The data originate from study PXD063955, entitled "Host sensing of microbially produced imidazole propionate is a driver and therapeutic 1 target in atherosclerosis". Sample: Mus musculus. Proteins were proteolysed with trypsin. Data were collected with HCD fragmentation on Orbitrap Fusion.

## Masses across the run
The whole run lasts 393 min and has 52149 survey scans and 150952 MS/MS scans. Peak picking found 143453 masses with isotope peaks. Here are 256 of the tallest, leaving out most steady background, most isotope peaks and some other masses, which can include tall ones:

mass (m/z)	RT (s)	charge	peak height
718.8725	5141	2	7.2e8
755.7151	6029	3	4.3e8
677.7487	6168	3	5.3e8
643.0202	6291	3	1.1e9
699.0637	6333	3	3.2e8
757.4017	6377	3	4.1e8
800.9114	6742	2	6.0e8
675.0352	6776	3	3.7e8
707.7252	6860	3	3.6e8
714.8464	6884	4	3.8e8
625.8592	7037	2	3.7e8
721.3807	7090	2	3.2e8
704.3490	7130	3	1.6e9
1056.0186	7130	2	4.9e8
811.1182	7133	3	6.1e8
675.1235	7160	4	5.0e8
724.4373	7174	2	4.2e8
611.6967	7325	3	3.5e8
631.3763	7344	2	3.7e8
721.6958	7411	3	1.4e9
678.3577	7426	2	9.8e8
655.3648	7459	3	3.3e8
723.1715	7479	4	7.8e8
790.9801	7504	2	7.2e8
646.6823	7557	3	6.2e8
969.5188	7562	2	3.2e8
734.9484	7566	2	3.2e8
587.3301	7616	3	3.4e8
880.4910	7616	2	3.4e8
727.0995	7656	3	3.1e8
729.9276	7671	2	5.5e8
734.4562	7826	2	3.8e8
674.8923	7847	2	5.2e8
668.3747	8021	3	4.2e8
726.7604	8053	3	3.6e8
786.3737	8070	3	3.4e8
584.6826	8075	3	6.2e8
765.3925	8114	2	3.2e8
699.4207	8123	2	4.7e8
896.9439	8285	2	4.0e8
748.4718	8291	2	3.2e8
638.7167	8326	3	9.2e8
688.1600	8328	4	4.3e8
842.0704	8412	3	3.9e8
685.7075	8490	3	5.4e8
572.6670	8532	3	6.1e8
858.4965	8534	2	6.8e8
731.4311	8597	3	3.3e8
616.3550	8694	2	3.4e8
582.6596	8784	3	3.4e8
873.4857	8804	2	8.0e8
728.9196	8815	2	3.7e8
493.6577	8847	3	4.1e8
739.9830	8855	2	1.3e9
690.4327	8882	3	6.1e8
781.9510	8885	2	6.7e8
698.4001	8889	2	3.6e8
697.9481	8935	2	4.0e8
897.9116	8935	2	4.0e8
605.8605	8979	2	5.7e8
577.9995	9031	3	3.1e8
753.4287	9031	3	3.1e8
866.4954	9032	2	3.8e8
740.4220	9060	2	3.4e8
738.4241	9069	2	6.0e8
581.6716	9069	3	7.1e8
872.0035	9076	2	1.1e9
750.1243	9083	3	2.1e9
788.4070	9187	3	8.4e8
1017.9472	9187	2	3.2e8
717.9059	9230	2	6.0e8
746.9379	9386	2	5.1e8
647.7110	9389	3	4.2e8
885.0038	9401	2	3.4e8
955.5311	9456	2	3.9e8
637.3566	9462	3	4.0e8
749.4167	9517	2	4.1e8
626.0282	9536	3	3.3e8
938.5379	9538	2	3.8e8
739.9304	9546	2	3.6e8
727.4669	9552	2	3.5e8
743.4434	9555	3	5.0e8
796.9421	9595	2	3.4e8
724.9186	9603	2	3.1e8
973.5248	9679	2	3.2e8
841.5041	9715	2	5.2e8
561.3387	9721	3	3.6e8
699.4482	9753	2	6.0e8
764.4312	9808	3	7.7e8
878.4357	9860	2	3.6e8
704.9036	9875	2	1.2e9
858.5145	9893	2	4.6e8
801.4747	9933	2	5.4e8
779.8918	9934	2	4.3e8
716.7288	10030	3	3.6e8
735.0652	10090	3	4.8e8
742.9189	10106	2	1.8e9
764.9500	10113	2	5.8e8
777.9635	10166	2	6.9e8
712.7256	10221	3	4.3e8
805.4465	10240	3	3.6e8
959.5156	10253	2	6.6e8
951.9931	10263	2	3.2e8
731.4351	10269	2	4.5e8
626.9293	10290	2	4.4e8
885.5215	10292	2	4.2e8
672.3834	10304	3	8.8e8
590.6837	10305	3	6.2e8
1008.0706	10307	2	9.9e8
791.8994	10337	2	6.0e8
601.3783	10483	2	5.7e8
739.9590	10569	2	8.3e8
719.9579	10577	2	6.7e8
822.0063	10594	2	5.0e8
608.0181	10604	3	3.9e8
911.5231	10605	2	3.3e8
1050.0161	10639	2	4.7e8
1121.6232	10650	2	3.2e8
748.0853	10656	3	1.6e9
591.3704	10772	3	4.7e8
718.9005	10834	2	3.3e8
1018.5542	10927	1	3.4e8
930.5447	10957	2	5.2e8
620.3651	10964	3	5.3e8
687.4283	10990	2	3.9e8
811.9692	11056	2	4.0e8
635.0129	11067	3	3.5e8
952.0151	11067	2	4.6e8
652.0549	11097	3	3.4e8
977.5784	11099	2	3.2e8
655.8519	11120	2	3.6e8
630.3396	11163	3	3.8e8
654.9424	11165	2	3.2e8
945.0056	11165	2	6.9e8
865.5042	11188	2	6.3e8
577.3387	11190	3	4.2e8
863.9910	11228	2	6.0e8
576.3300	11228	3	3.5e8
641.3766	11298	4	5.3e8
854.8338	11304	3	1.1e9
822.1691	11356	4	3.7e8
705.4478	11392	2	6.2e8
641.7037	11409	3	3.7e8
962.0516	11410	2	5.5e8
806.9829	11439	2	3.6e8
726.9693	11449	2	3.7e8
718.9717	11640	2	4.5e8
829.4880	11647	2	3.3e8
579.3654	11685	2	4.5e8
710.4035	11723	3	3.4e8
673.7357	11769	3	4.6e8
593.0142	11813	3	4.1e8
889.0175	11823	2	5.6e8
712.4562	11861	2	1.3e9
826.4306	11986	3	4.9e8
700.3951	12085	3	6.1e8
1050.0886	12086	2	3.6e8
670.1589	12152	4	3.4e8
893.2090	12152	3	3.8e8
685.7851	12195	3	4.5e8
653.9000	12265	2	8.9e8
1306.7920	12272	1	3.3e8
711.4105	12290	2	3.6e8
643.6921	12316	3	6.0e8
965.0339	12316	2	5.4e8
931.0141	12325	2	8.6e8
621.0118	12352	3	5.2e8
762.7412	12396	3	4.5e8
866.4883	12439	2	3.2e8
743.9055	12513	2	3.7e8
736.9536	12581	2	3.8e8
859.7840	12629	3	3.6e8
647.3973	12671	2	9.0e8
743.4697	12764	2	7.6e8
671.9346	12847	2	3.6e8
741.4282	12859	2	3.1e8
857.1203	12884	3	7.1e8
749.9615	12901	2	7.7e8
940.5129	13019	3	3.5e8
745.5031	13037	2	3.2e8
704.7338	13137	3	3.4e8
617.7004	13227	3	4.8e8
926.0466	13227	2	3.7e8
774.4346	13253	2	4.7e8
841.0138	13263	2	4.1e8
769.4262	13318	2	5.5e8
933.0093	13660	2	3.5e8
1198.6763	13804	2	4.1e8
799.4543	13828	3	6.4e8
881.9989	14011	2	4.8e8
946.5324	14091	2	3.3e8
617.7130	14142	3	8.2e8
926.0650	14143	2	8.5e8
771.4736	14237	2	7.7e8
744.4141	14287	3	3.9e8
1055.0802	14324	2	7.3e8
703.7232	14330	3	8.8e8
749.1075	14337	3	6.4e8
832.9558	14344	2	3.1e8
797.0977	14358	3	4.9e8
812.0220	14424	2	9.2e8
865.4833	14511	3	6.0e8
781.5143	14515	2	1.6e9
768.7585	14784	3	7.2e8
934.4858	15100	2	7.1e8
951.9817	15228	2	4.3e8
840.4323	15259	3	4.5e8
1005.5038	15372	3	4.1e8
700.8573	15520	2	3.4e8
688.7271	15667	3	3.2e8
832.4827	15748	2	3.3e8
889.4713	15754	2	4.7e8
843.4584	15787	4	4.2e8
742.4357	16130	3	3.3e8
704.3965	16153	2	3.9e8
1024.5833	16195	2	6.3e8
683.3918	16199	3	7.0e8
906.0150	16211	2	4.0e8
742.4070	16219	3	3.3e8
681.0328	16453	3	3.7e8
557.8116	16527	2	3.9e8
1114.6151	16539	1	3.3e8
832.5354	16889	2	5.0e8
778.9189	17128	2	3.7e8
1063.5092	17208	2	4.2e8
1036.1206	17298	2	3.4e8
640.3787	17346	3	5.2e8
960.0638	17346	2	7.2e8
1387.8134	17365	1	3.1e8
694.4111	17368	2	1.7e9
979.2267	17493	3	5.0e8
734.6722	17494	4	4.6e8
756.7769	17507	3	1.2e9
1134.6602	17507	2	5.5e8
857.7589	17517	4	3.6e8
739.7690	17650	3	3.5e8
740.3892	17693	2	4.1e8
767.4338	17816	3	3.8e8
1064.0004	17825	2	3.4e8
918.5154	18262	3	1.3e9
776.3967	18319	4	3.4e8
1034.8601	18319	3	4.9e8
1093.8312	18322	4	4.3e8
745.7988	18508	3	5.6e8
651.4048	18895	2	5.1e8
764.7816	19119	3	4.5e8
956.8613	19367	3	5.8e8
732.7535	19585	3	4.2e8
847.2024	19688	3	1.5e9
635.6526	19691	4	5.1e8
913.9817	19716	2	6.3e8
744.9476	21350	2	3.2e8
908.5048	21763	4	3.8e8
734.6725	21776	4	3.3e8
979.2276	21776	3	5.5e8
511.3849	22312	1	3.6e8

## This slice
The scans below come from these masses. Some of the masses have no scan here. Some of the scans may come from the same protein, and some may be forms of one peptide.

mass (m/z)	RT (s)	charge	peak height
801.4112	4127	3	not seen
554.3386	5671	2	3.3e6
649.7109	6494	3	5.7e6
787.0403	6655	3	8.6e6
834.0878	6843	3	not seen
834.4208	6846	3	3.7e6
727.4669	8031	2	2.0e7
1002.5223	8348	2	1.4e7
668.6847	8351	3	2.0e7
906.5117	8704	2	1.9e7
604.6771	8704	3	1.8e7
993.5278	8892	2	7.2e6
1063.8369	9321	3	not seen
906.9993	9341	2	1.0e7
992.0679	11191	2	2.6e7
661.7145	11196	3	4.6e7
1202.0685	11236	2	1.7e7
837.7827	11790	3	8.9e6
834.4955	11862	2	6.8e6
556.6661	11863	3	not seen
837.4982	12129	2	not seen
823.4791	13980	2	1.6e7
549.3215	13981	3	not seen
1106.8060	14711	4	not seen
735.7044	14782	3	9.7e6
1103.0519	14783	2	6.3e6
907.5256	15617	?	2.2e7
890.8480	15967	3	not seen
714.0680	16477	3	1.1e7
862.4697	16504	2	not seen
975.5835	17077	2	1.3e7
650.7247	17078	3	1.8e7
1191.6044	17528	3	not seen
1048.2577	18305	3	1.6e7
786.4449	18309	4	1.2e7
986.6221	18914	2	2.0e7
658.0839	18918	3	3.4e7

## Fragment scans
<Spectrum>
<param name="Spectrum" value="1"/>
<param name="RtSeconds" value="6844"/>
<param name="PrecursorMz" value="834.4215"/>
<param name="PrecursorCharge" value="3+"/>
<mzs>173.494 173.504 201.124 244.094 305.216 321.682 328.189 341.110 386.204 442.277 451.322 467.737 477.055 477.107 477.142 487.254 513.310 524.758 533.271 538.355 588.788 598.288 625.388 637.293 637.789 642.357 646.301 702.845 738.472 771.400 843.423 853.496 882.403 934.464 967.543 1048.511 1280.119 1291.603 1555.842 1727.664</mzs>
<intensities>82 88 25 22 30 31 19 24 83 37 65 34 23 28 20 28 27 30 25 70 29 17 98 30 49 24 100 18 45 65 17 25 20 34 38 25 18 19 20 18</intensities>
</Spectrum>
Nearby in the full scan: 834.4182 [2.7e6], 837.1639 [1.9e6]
Fragment matches:
internal LS	201.124
internal QD	244.094
intact tag	305.216
b3^2	321.682
b4^2	386.204
b1	442.277
y1	451.322
b5^2	467.737
b2	513.310
b6^2	524.758
y2	538.355
b7^2	588.788
y3	625.388
b8-18^2	637.293
b8-17^2	637.789
b3	642.357
b8^2	646.301
b9^2	702.845
y4	738.472
b4	771.400
y5	853.496
b5	934.464
y6	967.543
b6	1048.511
b8	1291.603
Peptide call: [TMTpro]-HAEEYNQDLENDLSSK[TMTpro] isolated at M+1 (confidence 99%)
Protein: Centromere-associated protein E (Cenpe, E9QKK1)

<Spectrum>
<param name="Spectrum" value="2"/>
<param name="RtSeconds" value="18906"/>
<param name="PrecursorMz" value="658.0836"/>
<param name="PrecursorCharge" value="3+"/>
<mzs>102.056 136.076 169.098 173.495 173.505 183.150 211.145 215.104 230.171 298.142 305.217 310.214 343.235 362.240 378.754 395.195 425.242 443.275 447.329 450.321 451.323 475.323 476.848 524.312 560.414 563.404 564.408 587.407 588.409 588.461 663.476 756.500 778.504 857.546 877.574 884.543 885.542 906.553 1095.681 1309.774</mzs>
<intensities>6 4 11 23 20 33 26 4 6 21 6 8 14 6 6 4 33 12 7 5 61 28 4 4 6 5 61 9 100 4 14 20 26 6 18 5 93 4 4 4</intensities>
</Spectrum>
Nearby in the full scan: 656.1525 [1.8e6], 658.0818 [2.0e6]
Fragment matches:
imm(E)	102.056
internal PA	169.098
internal LP-28	183.150
internal LP	211.145
internal VD	215.104
internal PAE	298.142
intact tag	305.217
internal PIV	310.214
b1	362.240
internal PAEP	395.195
internal PIVD	425.242
a2	447.329
y1	451.323
b2	475.323
internal PIVDV	524.312
a3	560.414
y2	564.408
b3	588.409
y3	663.476
b5	756.500
y4	778.504
a6	857.546
y5	877.574
b6	885.542
b8	1095.681
b10	1309.774
Peptide call: [TMTpro]-GLLPAEPIVDVLK[TMTpro] (confidence 99%)
Protein: Transforming acidic coiled-coil-containing protein 3 (Tacc3, Q9JJ11)

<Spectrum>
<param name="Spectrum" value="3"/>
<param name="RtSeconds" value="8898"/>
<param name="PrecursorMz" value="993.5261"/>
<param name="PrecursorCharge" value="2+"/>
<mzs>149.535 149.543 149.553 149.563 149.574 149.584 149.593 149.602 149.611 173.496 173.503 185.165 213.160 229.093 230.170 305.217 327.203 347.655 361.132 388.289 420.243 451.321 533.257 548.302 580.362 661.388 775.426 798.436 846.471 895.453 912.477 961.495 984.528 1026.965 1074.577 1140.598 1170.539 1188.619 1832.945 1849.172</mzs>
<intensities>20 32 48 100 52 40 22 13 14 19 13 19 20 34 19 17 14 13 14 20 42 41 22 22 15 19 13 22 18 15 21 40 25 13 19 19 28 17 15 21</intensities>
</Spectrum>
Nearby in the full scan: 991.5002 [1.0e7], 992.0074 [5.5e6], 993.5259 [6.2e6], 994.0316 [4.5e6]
Fragment matches:
intact tag	305.217
b1	420.243
y1	451.321
b2	548.302
y2	580.362
b3	661.388
b4	775.426
y4	798.436
b5	846.471
y5-17	895.453
y5	912.477
b6	961.495
precursor-18^2	984.528
b7	1074.577
y7	1140.598
b8	1188.619
Peptide call: [TMTpro]-DQLNADLNSMEK[TMTpro] (confidence 99%)
Protein: Transforming acidic coiled-coil-containing protein 3 (Tacc3, Q9JJ11)

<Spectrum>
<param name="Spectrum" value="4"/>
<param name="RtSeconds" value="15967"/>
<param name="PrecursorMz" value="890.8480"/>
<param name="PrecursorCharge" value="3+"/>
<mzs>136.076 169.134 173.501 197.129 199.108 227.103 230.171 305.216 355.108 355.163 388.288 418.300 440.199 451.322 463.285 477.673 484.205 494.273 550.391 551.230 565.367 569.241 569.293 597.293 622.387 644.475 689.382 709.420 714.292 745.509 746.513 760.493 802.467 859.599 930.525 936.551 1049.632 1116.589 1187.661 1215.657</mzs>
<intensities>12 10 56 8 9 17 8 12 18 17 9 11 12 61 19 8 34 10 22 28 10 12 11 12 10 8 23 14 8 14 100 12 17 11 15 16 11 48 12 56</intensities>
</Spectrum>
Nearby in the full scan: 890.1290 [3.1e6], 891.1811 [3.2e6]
Fragment matches:
internal VP-28	169.134
internal VP	197.129
internal PE-28	199.108
internal PE	227.103
intact tag	305.216
internal PEQ	355.163
y1	451.322
b2	463.285
internal PEQE	484.205
y2	550.391
internal PEQEL	597.293
b4	689.382
y4	746.513
b5	802.467
y5	859.599
b6	930.525
b8	1116.589
a9	1187.661
b9	1215.657
Peptide call: [TMTpro]-SAPELQGEVPEQELLPVVK[TMTpro] (confidence 99%)
Protein: Centromere-associated protein E (Cenpe, E9QKK1)

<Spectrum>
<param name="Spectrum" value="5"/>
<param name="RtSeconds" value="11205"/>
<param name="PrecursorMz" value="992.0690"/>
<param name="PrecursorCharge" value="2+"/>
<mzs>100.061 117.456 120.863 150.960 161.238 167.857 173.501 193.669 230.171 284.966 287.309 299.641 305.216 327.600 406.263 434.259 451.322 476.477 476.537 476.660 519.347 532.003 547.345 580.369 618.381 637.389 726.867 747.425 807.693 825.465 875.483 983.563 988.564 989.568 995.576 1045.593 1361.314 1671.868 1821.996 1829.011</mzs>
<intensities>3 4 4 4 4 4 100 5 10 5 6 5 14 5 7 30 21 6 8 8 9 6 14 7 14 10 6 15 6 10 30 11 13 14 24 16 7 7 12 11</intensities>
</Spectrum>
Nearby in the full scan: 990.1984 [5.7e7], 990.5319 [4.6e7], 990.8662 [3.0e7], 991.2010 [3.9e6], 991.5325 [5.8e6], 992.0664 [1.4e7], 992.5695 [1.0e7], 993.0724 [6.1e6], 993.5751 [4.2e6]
Fragment matches:
intact tag	305.216
a1	406.263
b1	434.259
y1	451.322
a2	519.347
b2	547.345
y2	580.369
b3	618.381
y3	637.389
b4	747.425
y5	825.465
b5	875.483
precursor-17^2	983.563
b6	988.564
b6 M+1	989.568
y7	995.576
b7	1045.593
Peptide call: [TMTpro]-ELAEQLGLSTGEK[TMTpro] (confidence 99%)
Protein: Eukaryotic translation initiation factor 3 subunit G (Eif3g, Q9Z1D1)

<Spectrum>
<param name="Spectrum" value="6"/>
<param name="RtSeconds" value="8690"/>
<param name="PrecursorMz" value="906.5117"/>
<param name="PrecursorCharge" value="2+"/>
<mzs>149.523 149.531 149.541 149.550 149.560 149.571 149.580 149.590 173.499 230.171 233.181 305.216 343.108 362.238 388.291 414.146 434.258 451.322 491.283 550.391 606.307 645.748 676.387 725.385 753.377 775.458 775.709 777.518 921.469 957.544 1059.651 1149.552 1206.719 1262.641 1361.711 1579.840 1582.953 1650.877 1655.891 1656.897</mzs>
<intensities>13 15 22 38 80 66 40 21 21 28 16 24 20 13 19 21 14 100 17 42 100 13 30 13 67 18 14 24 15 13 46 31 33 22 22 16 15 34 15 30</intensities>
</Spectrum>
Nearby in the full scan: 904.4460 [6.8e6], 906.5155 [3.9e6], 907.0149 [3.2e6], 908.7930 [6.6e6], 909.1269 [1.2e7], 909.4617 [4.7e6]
Fragment matches:
intact tag	305.216
b1	362.238
y1	451.322
b2	491.283
y2	550.391
b3	606.307
a4	725.385
b4	753.377
y4	777.518
b6	921.469
y7	1059.651
b8	1149.552
y8	1206.719
b9	1262.641
b10	1361.711
Peptide call: [TMTpro]-GEDFPANNIVK[TMTpro] (confidence 99%)
Protein: Translocon-associated protein subunit alpha (Ssr1, Q9CY50)

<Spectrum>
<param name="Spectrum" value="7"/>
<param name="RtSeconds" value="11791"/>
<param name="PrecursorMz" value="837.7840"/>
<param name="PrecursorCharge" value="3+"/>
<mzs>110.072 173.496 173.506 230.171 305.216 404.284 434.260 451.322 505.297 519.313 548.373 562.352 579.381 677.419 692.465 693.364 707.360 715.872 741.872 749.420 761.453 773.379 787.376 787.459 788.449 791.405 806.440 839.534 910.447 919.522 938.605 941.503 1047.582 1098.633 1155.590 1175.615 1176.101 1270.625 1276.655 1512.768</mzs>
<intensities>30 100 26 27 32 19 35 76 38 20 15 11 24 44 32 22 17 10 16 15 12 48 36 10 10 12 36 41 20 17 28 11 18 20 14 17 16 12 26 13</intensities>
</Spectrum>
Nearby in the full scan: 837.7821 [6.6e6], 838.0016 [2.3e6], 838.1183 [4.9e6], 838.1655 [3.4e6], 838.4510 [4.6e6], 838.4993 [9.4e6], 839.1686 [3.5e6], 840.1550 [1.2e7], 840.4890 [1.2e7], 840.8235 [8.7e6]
Fragment matches:
imm(H)	110.072
intact tag	305.216
b1	434.260
y1	451.322
b2	505.297
y2-17	562.352
y2	579.381
y3	692.465
y15^3	693.364
b10^2	707.360
b4	749.420
b11^2	787.376
b5	806.440
y4	839.534
b13^2	910.447
b6	919.522
y5	938.605
b7	1047.582
y6	1098.633
b9	1276.655
Peptide call: [TMTpro]-EAPFGLQNDHC[Carbamidomethyl]VFLQK[TMTpro] (confidence 99%)
Protein: Transforming acidic coiled-coil-containing protein 3 (Tacc3, Q9JJ11)

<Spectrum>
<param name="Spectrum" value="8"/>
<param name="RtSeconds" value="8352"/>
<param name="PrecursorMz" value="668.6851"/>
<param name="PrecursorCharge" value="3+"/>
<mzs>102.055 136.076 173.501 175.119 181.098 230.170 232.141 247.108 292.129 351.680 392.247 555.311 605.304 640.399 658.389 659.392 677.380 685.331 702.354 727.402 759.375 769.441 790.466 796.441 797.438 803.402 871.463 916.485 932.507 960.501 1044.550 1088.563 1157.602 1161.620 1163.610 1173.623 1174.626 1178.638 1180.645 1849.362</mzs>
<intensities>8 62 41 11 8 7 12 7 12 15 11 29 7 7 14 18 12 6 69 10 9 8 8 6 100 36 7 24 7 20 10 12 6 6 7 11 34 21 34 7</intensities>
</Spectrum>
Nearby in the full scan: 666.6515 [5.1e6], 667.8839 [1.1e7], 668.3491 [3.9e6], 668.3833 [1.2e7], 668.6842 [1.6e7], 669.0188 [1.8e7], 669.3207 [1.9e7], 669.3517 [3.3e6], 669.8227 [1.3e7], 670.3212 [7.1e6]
Fragment matches:
imm(E)	102.055
imm(Y)	136.076
y1	175.119
internal YQ	292.129
y6^2	351.680
b1	392.247
b2	555.311
y5	605.304
a3	640.399
y6-17	685.331
y6	702.354
a4	769.441
b4	797.438
y7	803.402
y8	916.485
a5	932.507
b5	960.501
y9	1044.550
b6	1088.563
Peptide call: [TMTpro]-SYIEYQLTPTNTNR (confidence 99%)
Protein: Sorting nexin-9 (Snx9, Q91VH2)

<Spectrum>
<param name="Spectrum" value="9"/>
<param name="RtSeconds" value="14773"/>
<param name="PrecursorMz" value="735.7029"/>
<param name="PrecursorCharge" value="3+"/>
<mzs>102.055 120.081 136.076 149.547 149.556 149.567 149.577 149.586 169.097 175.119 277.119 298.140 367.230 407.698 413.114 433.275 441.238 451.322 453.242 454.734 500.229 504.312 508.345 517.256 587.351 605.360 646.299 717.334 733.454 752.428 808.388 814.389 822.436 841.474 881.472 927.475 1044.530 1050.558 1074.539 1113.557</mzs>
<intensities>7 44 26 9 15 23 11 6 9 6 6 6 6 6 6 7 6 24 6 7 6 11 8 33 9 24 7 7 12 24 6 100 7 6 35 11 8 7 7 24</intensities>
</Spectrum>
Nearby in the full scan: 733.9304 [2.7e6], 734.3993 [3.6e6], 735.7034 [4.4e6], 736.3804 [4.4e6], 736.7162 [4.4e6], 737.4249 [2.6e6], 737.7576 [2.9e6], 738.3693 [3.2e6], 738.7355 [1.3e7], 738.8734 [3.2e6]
Fragment matches:
imm(E)	102.055
imm(F)	120.081
imm(Y)	136.076
internal PA	169.097
y1	175.119
internal FE	277.119
internal PAE	298.140
y8^2	407.698
b1	433.275
y5-17	500.229
b2	504.312
y5	517.256
b3-18	587.351
b3	605.360
y6	646.299
y7	717.334
b4	752.428
y8	814.389
b5	881.472
y9	927.475
b6	1044.530
y10	1074.539
b7-18	1113.557
Peptide call: [TMTpro]-QATFEYSFIPAEPMGGR (confidence 99%)
Protein: Translocon-associated protein subunit alpha (Ssr1, Q9CY50)

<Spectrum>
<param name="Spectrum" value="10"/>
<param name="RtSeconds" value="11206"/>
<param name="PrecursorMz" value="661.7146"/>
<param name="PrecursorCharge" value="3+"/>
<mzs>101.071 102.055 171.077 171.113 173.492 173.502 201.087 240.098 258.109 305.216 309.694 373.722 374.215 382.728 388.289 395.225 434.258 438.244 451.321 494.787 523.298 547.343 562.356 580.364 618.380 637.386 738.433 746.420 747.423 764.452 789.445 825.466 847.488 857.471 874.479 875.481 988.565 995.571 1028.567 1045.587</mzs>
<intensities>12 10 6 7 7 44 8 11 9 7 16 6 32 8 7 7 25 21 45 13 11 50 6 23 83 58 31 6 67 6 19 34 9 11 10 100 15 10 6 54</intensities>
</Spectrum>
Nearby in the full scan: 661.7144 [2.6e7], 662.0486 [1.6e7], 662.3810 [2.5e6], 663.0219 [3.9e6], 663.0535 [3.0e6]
The same neutral mass as scan 5, at another charge and at about the same time. Recurring here: scan 5's b5, b6, b7, y1, y2, y3, y5 and y7.
Fragment matches:
imm(Q)	101.071
imm(E)	102.055
internal LG	171.113
internal AE	201.087
internal EQ-18	240.098
internal EQ	258.109
intact tag	305.216
b1	434.258
y1	451.321
b2	547.343
y2-18	562.356
y2	580.364
b3	618.380
y3	637.386
y4	738.433
b4	747.423
y5	825.466
a5	847.488
b5-18	857.471
b5	875.481
b6	988.565
y7	995.571
b7-17	1028.567
b7	1045.587
Peptide call: [TMTpro]-ELAEQLGLSTGEK[TMTpro] (confidence 99%)
Protein: Eukaryotic translation initiation factor 3 subunit G (Eif3g, Q9Z1D1)

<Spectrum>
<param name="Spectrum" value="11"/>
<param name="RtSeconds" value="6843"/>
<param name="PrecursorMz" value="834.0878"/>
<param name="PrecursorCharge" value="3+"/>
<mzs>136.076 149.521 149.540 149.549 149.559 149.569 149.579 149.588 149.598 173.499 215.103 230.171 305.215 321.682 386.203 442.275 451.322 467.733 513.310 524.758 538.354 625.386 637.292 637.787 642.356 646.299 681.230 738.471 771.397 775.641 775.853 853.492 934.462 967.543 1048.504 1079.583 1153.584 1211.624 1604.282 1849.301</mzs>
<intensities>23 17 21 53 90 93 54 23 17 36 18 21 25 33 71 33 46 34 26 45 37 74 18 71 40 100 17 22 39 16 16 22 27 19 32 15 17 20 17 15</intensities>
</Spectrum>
Fragment matches:
imm(Y)	136.076
intact tag	305.215
b3^2	321.682
b4^2	386.203
b1	442.275
y1	451.322
b5^2	467.733
b2	513.310
b6^2	524.758
y2	538.354
y3	625.386
b8-18^2	637.292
b8-17^2	637.787
b3	642.356
b8^2	646.299
y4	738.471
b4	771.397
y5	853.492
b5	934.462
y6	967.543
b6	1048.504
Peptide call: [TMTpro]-HAEEYNQDLENDLSSK[TMTpro] (confidence 99%)
Protein: Centromere-associated protein E (Cenpe, E9QKK1)

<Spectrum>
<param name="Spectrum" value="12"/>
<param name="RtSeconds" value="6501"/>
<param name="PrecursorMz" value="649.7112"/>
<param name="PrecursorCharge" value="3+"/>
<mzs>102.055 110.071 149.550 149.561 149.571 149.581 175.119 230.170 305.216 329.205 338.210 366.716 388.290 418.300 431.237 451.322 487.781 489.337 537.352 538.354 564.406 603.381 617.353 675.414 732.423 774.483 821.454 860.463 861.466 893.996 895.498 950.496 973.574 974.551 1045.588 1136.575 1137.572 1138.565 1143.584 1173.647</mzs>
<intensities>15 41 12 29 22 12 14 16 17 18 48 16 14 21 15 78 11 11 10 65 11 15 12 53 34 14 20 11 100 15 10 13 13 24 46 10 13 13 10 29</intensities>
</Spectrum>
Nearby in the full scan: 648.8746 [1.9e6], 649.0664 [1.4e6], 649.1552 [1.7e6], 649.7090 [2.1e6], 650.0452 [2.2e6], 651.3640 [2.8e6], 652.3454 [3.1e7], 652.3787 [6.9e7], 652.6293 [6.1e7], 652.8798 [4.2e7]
Fragment matches:
imm(E)	102.055
imm(H)	110.071
intact tag	305.216
y3-18^2	329.205
y3^2	338.210
b1	418.300
y1	451.322
b2	489.337
y2	538.354
b3	603.381
y3	675.414
b4	732.423
y4	774.483
b5	861.466
y6	973.574
b6	974.551
b7	1045.588
b8	1173.647
Peptide call: [TMTpro]-LANEEIAQVHSK[TMTpro] (confidence 99%)
Protein: Transforming acidic coiled-coil-containing protein 3 (Tacc3, Q9JJ11)

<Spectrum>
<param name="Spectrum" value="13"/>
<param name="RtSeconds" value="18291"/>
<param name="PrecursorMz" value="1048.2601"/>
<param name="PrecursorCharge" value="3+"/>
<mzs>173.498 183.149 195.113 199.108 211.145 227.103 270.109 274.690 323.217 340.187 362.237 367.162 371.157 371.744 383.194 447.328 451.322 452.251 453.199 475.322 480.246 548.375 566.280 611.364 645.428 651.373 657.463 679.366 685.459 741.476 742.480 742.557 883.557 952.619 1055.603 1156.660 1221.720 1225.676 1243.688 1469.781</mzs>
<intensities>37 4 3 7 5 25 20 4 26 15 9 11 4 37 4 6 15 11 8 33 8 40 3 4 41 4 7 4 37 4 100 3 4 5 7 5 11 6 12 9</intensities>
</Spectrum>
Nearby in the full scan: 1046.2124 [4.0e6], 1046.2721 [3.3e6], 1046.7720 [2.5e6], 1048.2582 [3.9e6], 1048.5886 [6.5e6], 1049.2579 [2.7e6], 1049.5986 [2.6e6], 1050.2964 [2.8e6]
Fragment matches:
internal IP-28	183.149
internal PP	195.113
internal PT	199.108
internal IP	211.145
internal PE	227.103
internal PGD	270.109
y2^2	274.690
y3^2	323.217
internal PEL	340.187
b1	362.237
internal PGDP	367.162
internal PTGD	371.157
y4^2	371.744
internal LPGD	383.194
a2	447.328
y1	451.322
internal PEPE	453.199
b2	475.322
internal PGDPL	480.246
y2	548.375
internal PEPEL	566.280
y9^2	611.364
y3	645.428
a4	657.463
internal PEPELL	679.366
b4	685.459
y4	742.480
b6	883.557
y6	952.619
b8	1055.603
b9	1156.660
y9	1221.720
b10-18	1225.676
b10	1243.688
b12	1469.781
Peptide call: [TMTpro]-GIPLPTGDTSPEPELLPGDPLPPPK[TMTpro] (confidence 99%)
Protein: Eukaryotic translation initiation factor 3 subunit G (Eif3g, Q9Z1D1)

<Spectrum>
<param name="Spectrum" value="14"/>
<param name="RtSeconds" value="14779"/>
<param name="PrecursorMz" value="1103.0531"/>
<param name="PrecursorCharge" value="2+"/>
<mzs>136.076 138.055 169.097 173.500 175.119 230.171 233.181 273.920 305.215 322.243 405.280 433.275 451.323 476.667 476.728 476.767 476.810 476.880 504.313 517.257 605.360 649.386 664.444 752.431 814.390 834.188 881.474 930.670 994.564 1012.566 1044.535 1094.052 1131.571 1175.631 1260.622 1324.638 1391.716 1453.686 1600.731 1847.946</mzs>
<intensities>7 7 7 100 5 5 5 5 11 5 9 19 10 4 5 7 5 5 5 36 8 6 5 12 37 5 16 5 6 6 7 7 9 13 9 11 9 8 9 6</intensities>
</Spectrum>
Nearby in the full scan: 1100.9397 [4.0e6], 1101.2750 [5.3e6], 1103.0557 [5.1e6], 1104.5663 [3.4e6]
The same neutral mass as scan 9, in a different charge state and at about the same time. The peaks in common include scan 9's b2, b3, b4, b5, b6, y1, y5 and y8.
Fragment matches:
imm(Y)	136.076
internal PA	169.097
y1	175.119
intact tag	305.215
a1	405.280
b1	433.275
b2	504.313
y5	517.257
b3	605.360
b4	752.431
y8	814.390
b5	881.474
b6	1044.535
precursor-18^2	1094.052
b7	1131.571
b8-18	1260.622
y12	1324.638
b9	1391.716
y13	1453.686
Peptide call: [TMTpro]-QATFEYSFIPAEPMGGR (confidence 99%)
Protein: Translocon-associated protein subunit alpha (Ssr1, Q9CY50)

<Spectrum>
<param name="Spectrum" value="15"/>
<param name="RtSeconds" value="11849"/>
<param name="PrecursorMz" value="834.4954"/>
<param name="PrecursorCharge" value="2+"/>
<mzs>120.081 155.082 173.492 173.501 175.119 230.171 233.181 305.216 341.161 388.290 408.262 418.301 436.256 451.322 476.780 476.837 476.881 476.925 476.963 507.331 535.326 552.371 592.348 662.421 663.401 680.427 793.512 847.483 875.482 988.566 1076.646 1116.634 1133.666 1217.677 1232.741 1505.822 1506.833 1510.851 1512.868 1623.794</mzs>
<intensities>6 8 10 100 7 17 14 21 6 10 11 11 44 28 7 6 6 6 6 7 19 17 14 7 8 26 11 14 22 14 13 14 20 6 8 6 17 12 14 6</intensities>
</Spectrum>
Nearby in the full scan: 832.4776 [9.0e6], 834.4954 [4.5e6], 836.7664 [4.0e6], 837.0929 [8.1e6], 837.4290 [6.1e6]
Fragment matches:
intact tag	305.216
y1	451.322
y2	552.371
y3-18	662.421
y3-17	663.401
y3	680.427
y4	793.512
a6	847.483
b6	875.482
b7	988.566
b8	1116.634
b9	1217.677
Peptide call: [TMTpro]-EIEAAGLQTK[TMTpro] (confidence 85%); something else (confidence 15%)
Protein: Centromere-associated protein E (Cenpe, E9QKK1)

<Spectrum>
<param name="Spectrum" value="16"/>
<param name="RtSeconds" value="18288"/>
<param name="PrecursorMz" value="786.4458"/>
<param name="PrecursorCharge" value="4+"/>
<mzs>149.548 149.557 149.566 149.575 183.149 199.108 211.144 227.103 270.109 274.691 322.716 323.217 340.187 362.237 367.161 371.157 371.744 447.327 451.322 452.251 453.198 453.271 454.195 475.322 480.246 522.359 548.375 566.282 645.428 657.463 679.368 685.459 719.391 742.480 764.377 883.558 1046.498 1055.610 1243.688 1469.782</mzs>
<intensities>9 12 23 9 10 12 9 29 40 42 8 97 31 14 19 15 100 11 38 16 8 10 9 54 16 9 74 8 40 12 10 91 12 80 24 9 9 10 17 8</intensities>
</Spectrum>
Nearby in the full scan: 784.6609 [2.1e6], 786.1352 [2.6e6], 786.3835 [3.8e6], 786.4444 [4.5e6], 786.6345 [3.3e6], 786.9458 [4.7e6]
Same neutral mass as scan 13, at another charge and at about the same time. The peaks in common include scan 13's b12, y1, y2, y2^2, y3, y3^2, y4 and y4^2.
Fragment matches:
internal IP-28	183.149
internal PT	199.108
internal IP	211.144
internal PE	227.103
internal PGD	270.109
y2^2	274.691
y3^2	323.217
internal PEL	340.187
b1	362.237
internal PGDP	367.161
internal PTGD	371.157
y4^2	371.744
a2	447.327
y1	451.322
internal PEPE	453.198
internal PELL	453.271
b2	475.322
internal PGDPL	480.246
y2	548.375
internal PEPEL	566.282
y3	645.428
a4	657.463
internal PEPELL	679.368
b4	685.459
y4	742.480
b6	883.558
b8	1055.610
b10	1243.688
b12	1469.782
Peptide call: [TMTpro]-GIPLPTGDTSPEPELLPGDPLPPPK[TMTpro] (confidence 90%)
Protein: Eukaryotic translation initiation factor 3 subunit G (Eif3g, Q9Z1D1)

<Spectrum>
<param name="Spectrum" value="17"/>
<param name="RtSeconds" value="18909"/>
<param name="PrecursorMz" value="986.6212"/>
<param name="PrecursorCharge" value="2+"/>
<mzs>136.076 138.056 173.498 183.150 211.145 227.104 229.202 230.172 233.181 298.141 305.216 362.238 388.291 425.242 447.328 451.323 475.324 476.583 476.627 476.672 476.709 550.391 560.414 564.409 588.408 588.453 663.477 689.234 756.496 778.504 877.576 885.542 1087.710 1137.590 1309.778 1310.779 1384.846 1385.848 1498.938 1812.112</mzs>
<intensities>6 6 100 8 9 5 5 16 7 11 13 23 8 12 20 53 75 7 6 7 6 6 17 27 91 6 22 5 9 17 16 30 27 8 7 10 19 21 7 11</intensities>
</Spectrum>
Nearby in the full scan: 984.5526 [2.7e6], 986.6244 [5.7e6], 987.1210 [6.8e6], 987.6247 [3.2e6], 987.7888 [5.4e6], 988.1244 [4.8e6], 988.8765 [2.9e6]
Same neutral mass as scan 2, in a different charge state and at about the same time. Recurring here: scan 2's b5, b6, b10, y1, y2, y3, y4 and y5.
Fragment matches:
internal LP-28	183.150
internal LP	211.145
internal EP	227.104
internal PAE	298.141
intact tag	305.216
b1	362.238
internal PIVD	425.242
a2	447.328
y1	451.323
b2	475.324
a3	560.414
y2	564.409
b3	588.408
y3	663.477
b5	756.496
y4	778.504
y5	877.576
b6	885.542
y7	1087.710
b10	1309.778
b10 M+1	1310.779
y10	1384.846
y10 M+1	1385.848
Peptide call: [TMTpro]-GLLPAEPIVDVLK[TMTpro] (confidence 99%)
Protein: Transforming acidic coiled-coil-containing protein 3 (Tacc3, Q9JJ11)

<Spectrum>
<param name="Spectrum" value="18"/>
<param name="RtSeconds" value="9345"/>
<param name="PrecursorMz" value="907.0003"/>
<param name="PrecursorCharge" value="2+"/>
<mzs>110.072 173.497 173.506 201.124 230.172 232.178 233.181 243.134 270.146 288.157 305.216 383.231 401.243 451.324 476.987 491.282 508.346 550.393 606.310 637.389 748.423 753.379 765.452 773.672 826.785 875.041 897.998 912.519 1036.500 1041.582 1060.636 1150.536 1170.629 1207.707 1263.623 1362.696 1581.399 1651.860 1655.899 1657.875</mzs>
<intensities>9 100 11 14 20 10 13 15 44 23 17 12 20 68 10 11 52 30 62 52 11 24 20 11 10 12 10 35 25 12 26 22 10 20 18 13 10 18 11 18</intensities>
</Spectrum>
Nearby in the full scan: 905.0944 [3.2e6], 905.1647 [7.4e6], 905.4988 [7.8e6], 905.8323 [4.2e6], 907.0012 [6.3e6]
Relative to scan 6, this peptide measures about 0.98 Da heavier. The peaks in common include that scan's b2, b3, b4, y1 and y2. Moved by the same mass: scan 6's b8 to 1150.536, b9 to 1263.623, b10 to 1362.696, y7 to 1060.636, y8 to 1207.707.
Fragment matches:
intact tag	305.216
y1	451.324
b2	491.282
y2	550.393
b3	606.310
b4	753.379
precursor-18^2	897.998
b7	1036.500
y7	1060.636
b8	1150.536
y8	1207.707
b9	1263.623
b10	1362.696
Peptide call: [TMTpro]-GEDFPAN[Deamidated]NIVK[TMTpro] (confidence 90%)
Protein: Translocon-associated protein subunit alpha (Ssr1, Q9CY50)

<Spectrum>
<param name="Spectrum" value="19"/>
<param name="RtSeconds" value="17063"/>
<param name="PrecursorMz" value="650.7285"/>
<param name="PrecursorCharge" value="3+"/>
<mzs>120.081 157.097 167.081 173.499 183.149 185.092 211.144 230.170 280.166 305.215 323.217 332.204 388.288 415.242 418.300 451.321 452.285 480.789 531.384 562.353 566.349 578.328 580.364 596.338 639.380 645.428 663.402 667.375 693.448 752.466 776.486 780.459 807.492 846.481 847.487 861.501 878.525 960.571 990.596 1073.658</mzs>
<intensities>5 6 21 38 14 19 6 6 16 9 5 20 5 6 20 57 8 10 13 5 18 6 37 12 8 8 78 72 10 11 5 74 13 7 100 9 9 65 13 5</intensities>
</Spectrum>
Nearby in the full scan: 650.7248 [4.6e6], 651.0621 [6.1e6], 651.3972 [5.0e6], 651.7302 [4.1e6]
Fragment matches:
imm(F)	120.081
internal PS-28	157.097
internal PS-18	167.081
internal IP-28	183.149
internal PS	185.092
internal IP	211.144
intact tag	305.215
y3^2	332.204
y1	451.321
b1	452.285
y6^2	480.789
y2	566.349
b3-18	578.328
b3	596.338
a4	639.380
y3	663.402
b4	667.375
a5	752.466
y4	776.486
b5	780.459
y6	960.571
b7	990.596
y7	1073.658
Peptide call: [TMTpro]-FGSAIPIPSLPDK[TMTpro] (confidence 90%)
Protein: Sorting nexin-9 (Snx9, Q91VH2)

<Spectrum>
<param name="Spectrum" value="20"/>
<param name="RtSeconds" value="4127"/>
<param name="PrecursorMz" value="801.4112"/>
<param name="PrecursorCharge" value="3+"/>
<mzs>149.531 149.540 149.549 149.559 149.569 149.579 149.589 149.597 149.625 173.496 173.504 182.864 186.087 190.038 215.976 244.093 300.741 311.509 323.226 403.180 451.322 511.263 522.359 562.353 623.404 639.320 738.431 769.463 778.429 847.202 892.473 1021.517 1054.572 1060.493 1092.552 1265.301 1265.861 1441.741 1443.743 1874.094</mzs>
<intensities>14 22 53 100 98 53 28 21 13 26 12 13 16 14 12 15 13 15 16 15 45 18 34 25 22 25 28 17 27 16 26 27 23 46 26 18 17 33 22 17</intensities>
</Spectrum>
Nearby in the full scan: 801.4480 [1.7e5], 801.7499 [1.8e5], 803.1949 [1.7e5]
Fragment matches:
y1	451.322
y2	522.359
b3	562.353
y3	623.404
y4	738.431
b5	778.429
b6	892.473
b7	1021.517
y7	1054.572
b8	1092.552
Peptide call: [TMTpro]-GSISENEAQGASTQDTAK[TMTpro] (confidence 90%)
Protein: Centromere-associated protein E (Cenpe, E9QKK1)

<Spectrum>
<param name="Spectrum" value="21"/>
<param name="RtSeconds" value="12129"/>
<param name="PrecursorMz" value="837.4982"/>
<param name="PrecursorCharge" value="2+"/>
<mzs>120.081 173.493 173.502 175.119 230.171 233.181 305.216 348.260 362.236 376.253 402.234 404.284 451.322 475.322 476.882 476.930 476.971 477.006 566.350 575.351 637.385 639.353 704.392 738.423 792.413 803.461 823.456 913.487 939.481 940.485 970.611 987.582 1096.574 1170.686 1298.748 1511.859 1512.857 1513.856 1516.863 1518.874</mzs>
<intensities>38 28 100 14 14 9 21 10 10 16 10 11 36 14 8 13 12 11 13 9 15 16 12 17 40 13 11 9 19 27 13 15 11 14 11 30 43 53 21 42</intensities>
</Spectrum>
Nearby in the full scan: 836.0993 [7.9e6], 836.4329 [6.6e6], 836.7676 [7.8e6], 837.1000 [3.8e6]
Fragment matches:
y1	175.119
intact tag	305.216
a1	348.260
b1	376.253
b3	575.351
b4	704.392
b5	803.461
y9	970.611
b7	987.582
y11	1170.686
y12	1298.748
Peptide call: [TMTpro]-AQAEVLALQASLR (confidence 99%)
Protein: Transforming acidic coiled-coil-containing protein 3 (Tacc3, Q9JJ11)

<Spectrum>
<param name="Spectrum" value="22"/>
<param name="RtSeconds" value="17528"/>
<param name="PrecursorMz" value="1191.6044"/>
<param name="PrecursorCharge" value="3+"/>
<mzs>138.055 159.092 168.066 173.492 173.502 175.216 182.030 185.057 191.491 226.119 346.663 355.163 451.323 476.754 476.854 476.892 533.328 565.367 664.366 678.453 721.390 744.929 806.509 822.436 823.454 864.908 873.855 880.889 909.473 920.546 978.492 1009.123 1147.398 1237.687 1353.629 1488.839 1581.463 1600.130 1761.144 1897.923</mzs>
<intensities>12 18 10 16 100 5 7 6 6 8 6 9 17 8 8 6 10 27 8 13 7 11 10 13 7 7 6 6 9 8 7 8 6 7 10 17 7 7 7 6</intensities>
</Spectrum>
Fragment matches:
imm(W)	159.092
internal PQE	355.163
y1	451.323
b2	533.328
y2	565.367
b3	664.366
y3	678.453
b4	721.390
y10^2	744.929
y4	806.509
b5	822.436
b6	909.473
y5	920.546
b7-18	978.492
b10	1353.629
y10	1488.839
Peptide call: [TMTpro]-VEMGTSSQNDVDMSWIPQETLNQINK[TMTpro] (confidence 90%)
Protein: Translocon-associated protein subunit alpha (Ssr1, Q9CY50)

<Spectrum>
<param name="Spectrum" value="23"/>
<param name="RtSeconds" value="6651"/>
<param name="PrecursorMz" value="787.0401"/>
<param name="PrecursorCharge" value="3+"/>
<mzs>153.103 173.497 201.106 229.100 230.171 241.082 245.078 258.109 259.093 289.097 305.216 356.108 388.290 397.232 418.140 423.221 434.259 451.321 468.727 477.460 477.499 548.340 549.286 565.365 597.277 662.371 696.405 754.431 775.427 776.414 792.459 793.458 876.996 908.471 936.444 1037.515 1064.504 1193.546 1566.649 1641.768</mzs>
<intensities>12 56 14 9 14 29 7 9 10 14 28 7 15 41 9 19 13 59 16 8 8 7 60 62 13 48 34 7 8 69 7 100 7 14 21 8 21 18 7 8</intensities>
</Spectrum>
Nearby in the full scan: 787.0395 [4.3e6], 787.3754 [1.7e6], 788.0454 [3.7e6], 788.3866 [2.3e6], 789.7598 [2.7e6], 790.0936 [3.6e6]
Fragment matches:
internal PM-28	201.106
internal PM	229.100
internal EE-18	241.082
internal ED	245.078
internal QE	258.109
internal EE	259.093
internal C[Carbamidomethyl]Q	289.097
intact tag	305.216
y4^2	397.232
internal C[Carbamidomethyl]QE	418.140
b1	434.259
y1	451.321
y2-17	548.340
b2	549.286
y2	565.365
b3	662.371
y3	696.405
b4	776.414
y4	793.458
b5	936.444
b6	1064.504
b7	1193.546
b10	1566.649
Peptide call: [TMTpro]-EDLNC[Carbamidomethyl]QEEEDPMNK[TMTpro] (confidence 99%)
Protein: Eukaryotic translation initiation factor 3 subunit G (Eif3g, Q9Z1D1)

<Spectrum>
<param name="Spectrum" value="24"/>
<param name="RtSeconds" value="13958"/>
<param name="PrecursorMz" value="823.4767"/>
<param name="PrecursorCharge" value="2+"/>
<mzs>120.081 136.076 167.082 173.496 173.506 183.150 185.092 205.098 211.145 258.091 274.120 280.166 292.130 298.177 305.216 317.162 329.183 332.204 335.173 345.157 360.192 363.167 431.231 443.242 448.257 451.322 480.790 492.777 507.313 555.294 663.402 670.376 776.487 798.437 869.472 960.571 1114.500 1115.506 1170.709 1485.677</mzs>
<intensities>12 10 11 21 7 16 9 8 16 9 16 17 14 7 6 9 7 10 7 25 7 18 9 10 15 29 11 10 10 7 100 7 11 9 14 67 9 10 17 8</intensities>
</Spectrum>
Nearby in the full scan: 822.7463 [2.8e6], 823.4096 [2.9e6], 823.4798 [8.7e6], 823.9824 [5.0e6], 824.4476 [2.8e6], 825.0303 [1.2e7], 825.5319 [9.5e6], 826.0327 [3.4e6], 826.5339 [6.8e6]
Against scan 19, this peptide measures about 304.22 Da lighter. The peaks in common include scan 19's y1, y3, y4, y6 and y6^2.
Fragment matches:
imm(F)	120.081
internal PS-18	167.082
internal IP-28	183.150
internal PS	185.092
b2	205.098
internal IP	211.145
b3-18	274.120
internal IPS-18	280.166
b3	292.130
internal IPS	298.177
intact tag	305.216
internal GSAI	329.183
a4	335.173
b4-18	345.157
b4	363.167
y1	451.322
y6^2	480.790
b6-18	555.294
y3	663.402
y4	776.487
y6	960.571
y8	1170.709
Peptide call: FGSAIPIPSLPDK[TMTpro] (confidence 99%)
Protein: Sorting nexin-9 (Snx9, Q91VH2)

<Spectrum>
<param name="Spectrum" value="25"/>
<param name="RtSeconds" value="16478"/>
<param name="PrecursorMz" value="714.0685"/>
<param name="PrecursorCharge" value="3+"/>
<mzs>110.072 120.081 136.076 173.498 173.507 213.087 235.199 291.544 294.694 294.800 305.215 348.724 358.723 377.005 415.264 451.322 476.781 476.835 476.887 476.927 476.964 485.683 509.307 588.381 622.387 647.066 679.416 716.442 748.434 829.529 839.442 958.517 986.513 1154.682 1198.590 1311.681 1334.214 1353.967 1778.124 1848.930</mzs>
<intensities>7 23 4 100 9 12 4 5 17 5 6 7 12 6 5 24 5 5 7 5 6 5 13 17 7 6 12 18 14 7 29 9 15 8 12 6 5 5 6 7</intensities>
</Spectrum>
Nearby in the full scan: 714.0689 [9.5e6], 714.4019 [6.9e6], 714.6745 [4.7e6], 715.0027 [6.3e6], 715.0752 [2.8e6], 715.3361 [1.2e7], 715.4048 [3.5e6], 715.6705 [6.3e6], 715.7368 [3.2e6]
Fragment matches:
imm(H)	110.072
imm(F)	120.081
internal PD	213.087
y2^2	294.694
intact tag	305.215
y4^2	358.723
y5^2	415.264
y1	451.322
b2	509.307
y2	588.381
b3	622.387
b4	679.416
y4	716.442
y5	829.529
b5	839.442
a6	958.517
b6	986.513
y8	1154.682
b8	1198.590
b9	1311.681
Peptide call: [TMTpro]-GFLGC[Carbamidomethyl]FPDIIGAHK[TMTpro] (confidence 99%)
Protein: Sorting nexin-9 (Snx9, Q91VH2)

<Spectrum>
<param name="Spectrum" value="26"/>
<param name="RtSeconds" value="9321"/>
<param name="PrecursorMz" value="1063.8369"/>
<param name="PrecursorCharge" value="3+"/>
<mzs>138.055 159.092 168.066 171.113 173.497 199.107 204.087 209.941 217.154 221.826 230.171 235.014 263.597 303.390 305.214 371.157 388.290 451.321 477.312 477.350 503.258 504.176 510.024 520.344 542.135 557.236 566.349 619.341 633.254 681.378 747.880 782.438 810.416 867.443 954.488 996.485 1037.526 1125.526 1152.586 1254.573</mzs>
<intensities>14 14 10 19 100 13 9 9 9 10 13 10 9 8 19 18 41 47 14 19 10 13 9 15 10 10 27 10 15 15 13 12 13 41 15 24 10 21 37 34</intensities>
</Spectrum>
Fragment matches:
imm(W)	159.092
a2	171.113
b2	199.107
intact tag	305.214
b4	371.157
y1	451.321
internal SK[TMTpro]	520.344
internal PSWAD	557.236
y2	566.349
b6	633.254
y3	681.378
internal FDSK[TMTpro]	782.438
y4	810.416
y5	867.443
y6	996.485
y7	1125.526
b8	1152.586
y8	1254.573
Peptide call: PTGDFDSK[TMTpro]PSWADQVEEEGEDDK[TMTpro] (confidence 99%)
Protein: Eukaryotic translation initiation factor 3 subunit G (Eif3g, Q9Z1D1)

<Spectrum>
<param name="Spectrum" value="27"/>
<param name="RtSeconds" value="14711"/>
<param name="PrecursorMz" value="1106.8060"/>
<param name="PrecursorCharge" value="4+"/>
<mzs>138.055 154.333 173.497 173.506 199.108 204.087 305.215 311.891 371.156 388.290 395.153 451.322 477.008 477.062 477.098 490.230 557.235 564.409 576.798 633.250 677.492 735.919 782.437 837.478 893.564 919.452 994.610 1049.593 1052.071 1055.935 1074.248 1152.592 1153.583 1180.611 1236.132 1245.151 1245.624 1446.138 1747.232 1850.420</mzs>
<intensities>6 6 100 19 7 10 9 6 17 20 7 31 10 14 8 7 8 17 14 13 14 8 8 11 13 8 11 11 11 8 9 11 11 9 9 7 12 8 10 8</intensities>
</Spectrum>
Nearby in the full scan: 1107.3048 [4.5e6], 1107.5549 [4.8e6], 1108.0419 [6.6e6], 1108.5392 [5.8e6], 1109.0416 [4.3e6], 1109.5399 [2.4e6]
Relative to scan 26, the neutral mass is about 1234.71 Da heavier. Shared peaks include scan 26's b2, b4, b6, b8 and y1.
Fragment matches:
b2	199.108
intact tag	305.215
b4	371.156
y1	451.322
internal PSWAD	557.235
y2	564.409
b8^2	576.798
b6	633.250
y3	677.492
internal FDSK[TMTpro]	782.437
y5	893.564
y6	994.610
b8	1152.592
y15^2	1180.611
y16-18^2	1236.132
y16^2	1245.151
Peptide call: PTGDFDSK[TMTpro]PSWADQVEEEGEDDK[TMTpro]C[Carbamidomethyl]VTSELLK[TMTpro] (confidence 90%)
Protein: Eukaryotic translation initiation factor 3 subunit G (Eif3g, Q9Z1D1)

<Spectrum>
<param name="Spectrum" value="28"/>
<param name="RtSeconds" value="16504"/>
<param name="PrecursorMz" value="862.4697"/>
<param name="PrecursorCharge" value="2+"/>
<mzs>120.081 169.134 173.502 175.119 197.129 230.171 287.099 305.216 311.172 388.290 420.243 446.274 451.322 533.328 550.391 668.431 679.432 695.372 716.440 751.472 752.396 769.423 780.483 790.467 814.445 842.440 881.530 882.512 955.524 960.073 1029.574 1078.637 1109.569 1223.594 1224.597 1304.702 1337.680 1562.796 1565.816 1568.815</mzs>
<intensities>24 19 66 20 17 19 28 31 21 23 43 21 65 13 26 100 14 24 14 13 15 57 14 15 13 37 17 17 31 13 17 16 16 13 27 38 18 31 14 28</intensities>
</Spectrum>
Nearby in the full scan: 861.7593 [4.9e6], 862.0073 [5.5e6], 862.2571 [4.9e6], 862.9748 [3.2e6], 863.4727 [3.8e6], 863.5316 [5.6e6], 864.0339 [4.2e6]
Fragment matches:
imm(F)	120.081
y1	175.119
intact tag	305.216
b1	420.243
y4	446.274
b3	695.372
y7-17	752.396
y7	769.423
a4	814.445
b4	842.440
y8	882.512
b5	955.524
y9	1029.574
y11	1304.702
Peptide call: [TMTpro]-DFQFLPPELTGR (confidence 99%)
Protein: Transforming acidic coiled-coil-containing protein 3 (Tacc3, Q9JJ11)
Looks chimeric with: [TMTpro]-VETGVLK[TMTpro]PGM[Oxidation]VVTFAPVNVTTEVK[TMTpro] (4+, m/z 861.76): y1 451.322, b2 533.328, y2 550.391, y3 679.432, y4 780.483, b5 790.467, y5 881.530

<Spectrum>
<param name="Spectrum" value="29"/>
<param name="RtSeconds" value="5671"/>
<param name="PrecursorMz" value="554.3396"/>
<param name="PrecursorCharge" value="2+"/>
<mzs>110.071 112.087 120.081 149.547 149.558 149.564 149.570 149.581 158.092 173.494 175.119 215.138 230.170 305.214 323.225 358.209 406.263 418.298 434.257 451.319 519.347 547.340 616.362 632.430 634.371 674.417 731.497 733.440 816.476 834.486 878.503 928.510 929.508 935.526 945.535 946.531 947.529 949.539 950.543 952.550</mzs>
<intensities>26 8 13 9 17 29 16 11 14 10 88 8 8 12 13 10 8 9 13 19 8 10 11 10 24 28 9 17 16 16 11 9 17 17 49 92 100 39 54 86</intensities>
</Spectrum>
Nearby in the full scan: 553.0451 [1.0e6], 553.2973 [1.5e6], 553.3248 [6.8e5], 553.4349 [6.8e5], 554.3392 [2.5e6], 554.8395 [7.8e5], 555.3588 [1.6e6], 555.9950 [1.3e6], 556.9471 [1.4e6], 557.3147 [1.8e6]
Fragment matches:
imm(R-17)	112.087
y1-17	158.092
y1	175.119
intact tag	305.214
y3-17	358.209
a1	406.263
b1	434.257
a2	519.347
b2	547.340
b3-18	616.362
b3	634.371
y6	674.417
b4	733.440
b5-18	816.476
b5	834.486
Peptide call: [TMTpro]-ELSVTVR (confidence 99%)
Protein: Centromere-associated protein E (Cenpe, E9QKK1)

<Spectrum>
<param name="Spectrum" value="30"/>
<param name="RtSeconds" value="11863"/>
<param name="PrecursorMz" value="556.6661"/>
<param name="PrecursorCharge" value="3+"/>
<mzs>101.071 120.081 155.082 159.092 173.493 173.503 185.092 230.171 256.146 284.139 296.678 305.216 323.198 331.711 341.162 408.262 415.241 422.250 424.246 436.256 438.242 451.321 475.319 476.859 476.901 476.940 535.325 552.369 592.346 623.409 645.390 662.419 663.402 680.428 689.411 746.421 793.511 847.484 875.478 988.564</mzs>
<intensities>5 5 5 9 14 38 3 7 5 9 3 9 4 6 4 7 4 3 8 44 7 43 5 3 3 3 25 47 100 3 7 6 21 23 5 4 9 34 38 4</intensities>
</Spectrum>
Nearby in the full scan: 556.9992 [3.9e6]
Same neutral mass as scan 15, in a different charge state and at about the same time. The peaks in common include that scan's b6, b7, y1, y2, y3 and y4.
Fragment matches:
imm(Q)	101.071
intact tag	305.216
y3-18^2	331.711
y1	451.321
y2	552.369
y3-18	662.419
y3-17	663.402
y3	680.428
y4	793.511
a6	847.484
b6	875.478
b7	988.564
Peptide call: [TMTpro]-EIEAAGLQTK[TMTpro] (confidence 90%)
Protein: Centromere-associated protein E (Cenpe, E9QKK1)

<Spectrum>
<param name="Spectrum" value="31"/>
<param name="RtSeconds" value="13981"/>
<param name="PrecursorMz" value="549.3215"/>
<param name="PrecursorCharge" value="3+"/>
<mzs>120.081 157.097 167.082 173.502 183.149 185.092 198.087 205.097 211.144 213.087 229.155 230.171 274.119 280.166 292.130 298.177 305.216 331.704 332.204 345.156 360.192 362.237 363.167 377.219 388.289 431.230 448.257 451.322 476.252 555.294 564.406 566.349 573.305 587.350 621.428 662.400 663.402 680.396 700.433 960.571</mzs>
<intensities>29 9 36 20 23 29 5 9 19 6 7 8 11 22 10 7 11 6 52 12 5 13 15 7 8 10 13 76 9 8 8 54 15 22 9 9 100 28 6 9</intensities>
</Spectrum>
Same neutral mass as scan 24, at another charge and at about the same time. The peaks in common include that scan's b2, b3, b4, y1, y3 and y6.
Fragment matches:
imm(F)	120.081
internal PS-28	157.097
internal PS-18	167.082
internal IP-28	183.149
internal PS	185.092
b2	205.097
internal IP	211.144
internal PD	213.087
b3-18	274.119
internal IPS-18	280.166
b3	292.130
internal IPS	298.177
intact tag	305.216
y3^2	332.204
b4-18	345.156
b4	363.167
a5	448.257
y1	451.322
b5	476.252
b6-18	555.294
y2	566.349
b6	573.305
y3	663.402
y6	960.571
Peptide call: FGSAIPIPSLPDK[TMTpro] (confidence 99%)
Protein: Sorting nexin-9 (Snx9, Q91VH2)

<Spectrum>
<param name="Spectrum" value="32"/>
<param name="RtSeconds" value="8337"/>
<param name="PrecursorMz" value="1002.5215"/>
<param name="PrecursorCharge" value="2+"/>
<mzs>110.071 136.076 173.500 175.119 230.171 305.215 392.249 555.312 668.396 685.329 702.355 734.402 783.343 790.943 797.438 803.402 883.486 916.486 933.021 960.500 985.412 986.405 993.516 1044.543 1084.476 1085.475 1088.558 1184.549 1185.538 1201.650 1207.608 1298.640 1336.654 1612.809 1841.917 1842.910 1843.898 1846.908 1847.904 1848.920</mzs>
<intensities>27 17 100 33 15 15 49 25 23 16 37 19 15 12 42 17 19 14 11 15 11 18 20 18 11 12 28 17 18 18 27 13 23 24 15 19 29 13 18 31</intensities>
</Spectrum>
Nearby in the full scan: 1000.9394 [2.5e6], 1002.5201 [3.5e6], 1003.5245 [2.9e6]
The same neutral mass as scan 8, at another charge and at about the same time. The peaks in common include that scan's b4, b5, b6, y1, y6, y7, y8 and y9.
Fragment matches:
imm(Y)	136.076
y1	175.119
intact tag	305.215
b1	392.249
b2	555.312
b3	668.396
y6-17	685.329
y6	702.355
b4	797.438
y7	803.402
y8	916.486
b5	960.500
precursor-18^2	993.516
y9	1044.543
b6	1088.558
b7	1201.650
y10	1207.608
y11	1336.654
y13	1612.809
Peptide call: [TMTpro]-SYIEYQLTPTNTNR (confidence 99%)
Protein: Sorting nexin-9 (Snx9, Q91VH2)

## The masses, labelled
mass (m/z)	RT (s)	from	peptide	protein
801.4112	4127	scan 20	[TMTpro]-GSISENEAQGASTQDTAK[TMTpro]	Cenpe
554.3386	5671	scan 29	[TMTpro]-ELSVTVR	Cenpe
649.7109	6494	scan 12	[TMTpro]-LANEEIAQVHSK[TMTpro]	Tacc3
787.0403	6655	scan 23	[TMTpro]-EDLNC[Carbamidomethyl]QEEEDPMNK[TMTpro]	Eif3g
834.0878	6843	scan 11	[TMTpro]-HAEEYNQDLENDLSSK[TMTpro]	Cenpe
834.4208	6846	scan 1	[TMTpro]-HAEEYNQDLENDLSSK[TMTpro] isolated at M+1	Cenpe
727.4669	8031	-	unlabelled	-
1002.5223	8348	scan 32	[TMTpro]-SYIEYQLTPTNTNR	Snx9
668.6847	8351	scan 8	[TMTpro]-SYIEYQLTPTNTNR	Snx9
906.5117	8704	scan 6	[TMTpro]-GEDFPANNIVK[TMTpro]	Ssr1
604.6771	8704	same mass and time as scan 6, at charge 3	[TMTpro]-GEDFPANNIVK[TMTpro]	Ssr1
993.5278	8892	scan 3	[TMTpro]-DQLNADLNSMEK[TMTpro]	Tacc3
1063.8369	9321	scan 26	PTGDFDSK[TMTpro]PSWADQVEEEGEDDK[TMTpro]	Eif3g
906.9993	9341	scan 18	[TMTpro]-GEDFPAN[Deamidated]NIVK[TMTpro]	Ssr1
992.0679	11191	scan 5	[TMTpro]-ELAEQLGLSTGEK[TMTpro]	Eif3g
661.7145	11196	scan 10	[TMTpro]-ELAEQLGLSTGEK[TMTpro]	Eif3g
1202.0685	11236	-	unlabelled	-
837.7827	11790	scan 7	[TMTpro]-EAPFGLQNDHC[Carbamidomethyl]VFLQK[TMTpro]	Tacc3
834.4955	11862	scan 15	[TMTpro]-EIEAAGLQTK[TMTpro]	Cenpe
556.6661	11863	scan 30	[TMTpro]-EIEAAGLQTK[TMTpro]	Cenpe
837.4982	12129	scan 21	[TMTpro]-AQAEVLALQASLR	Tacc3
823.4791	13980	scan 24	FGSAIPIPSLPDK[TMTpro]	Snx9
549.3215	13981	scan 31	FGSAIPIPSLPDK[TMTpro]	Snx9
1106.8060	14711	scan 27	PTGDFDSK[TMTpro]PSWADQVEEEGEDDK[TMTpro]C[Carbamidomethyl]VTSELLK[TMTpro]	Eif3g
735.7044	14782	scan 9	[TMTpro]-QATFEYSFIPAEPMGGR	Ssr1
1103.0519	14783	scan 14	[TMTpro]-QATFEYSFIPAEPMGGR	Ssr1
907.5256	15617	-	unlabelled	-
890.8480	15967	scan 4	[TMTpro]-SAPELQGEVPEQELLPVVK[TMTpro]	Cenpe
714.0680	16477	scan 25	[TMTpro]-GFLGC[Carbamidomethyl]FPDIIGAHK[TMTpro]	Snx9
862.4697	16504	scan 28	[TMTpro]-DFQFLPPELTGR	Tacc3
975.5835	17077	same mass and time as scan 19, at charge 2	[TMTpro]-FGSAIPIPSLPDK[TMTpro]	Snx9
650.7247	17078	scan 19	[TMTpro]-FGSAIPIPSLPDK[TMTpro]	Snx9
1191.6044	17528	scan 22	[TMTpro]-VEMGTSSQNDVDMSWIPQETLNQINK[TMTpro]	Ssr1
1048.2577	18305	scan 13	[TMTpro]-GIPLPTGDTSPEPELLPGDPLPPPK[TMTpro]	Eif3g
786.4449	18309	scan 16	[TMTpro]-GIPLPTGDTSPEPELLPGDPLPPPK[TMTpro]	Eif3g
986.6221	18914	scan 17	[TMTpro]-GLLPAEPIVDVLK[TMTpro]	Tacc3
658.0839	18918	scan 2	[TMTpro]-GLLPAEPIVDVLK[TMTpro]	Tacc3

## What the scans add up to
- Scans 1, 4, 11, 15, 20, 29 and 30: 5 peptides of Centromere-associated protein E (Cenpe, E9QKK1). These scans cover residues 568-583, 1220-1229, 1251-1287 and 1966-1972 of its 2471 residues.
- Scans 2, 3, 7, 12, 17, 21 and 28: 6 peptides of Transforming acidic coiled-coil-containing protein 3 (Tacc3, Q9JJ11). These scans cover residues 21-32, 79-94, 416-428, 502-513 and 570-594 of its 631 residues.
- Scans 5, 10, 13, 16, 23, 26 and 27: 5 peptides of Eukaryotic translation initiation factor 3 subunit G (Eif3g, Q9Z1D1). These scans cover residues 2-57, 135-148 and 181-193 of its 320 residues.
- Scans 6, 9, 14, 18 and 22: 3 peptides of Translocon-associated protein subunit alpha (Ssr1, Q9CY50). These scans cover residues 92-102, 151-167 and 241-266 of its 286 residues.
- Scans 8, 19, 24, 25, 31 and 32: 3 peptides of Sorting nexin-9 (Snx9, Q91VH2). These scans cover residues 268-281, 301-313 and 498-511 of its 595 residues.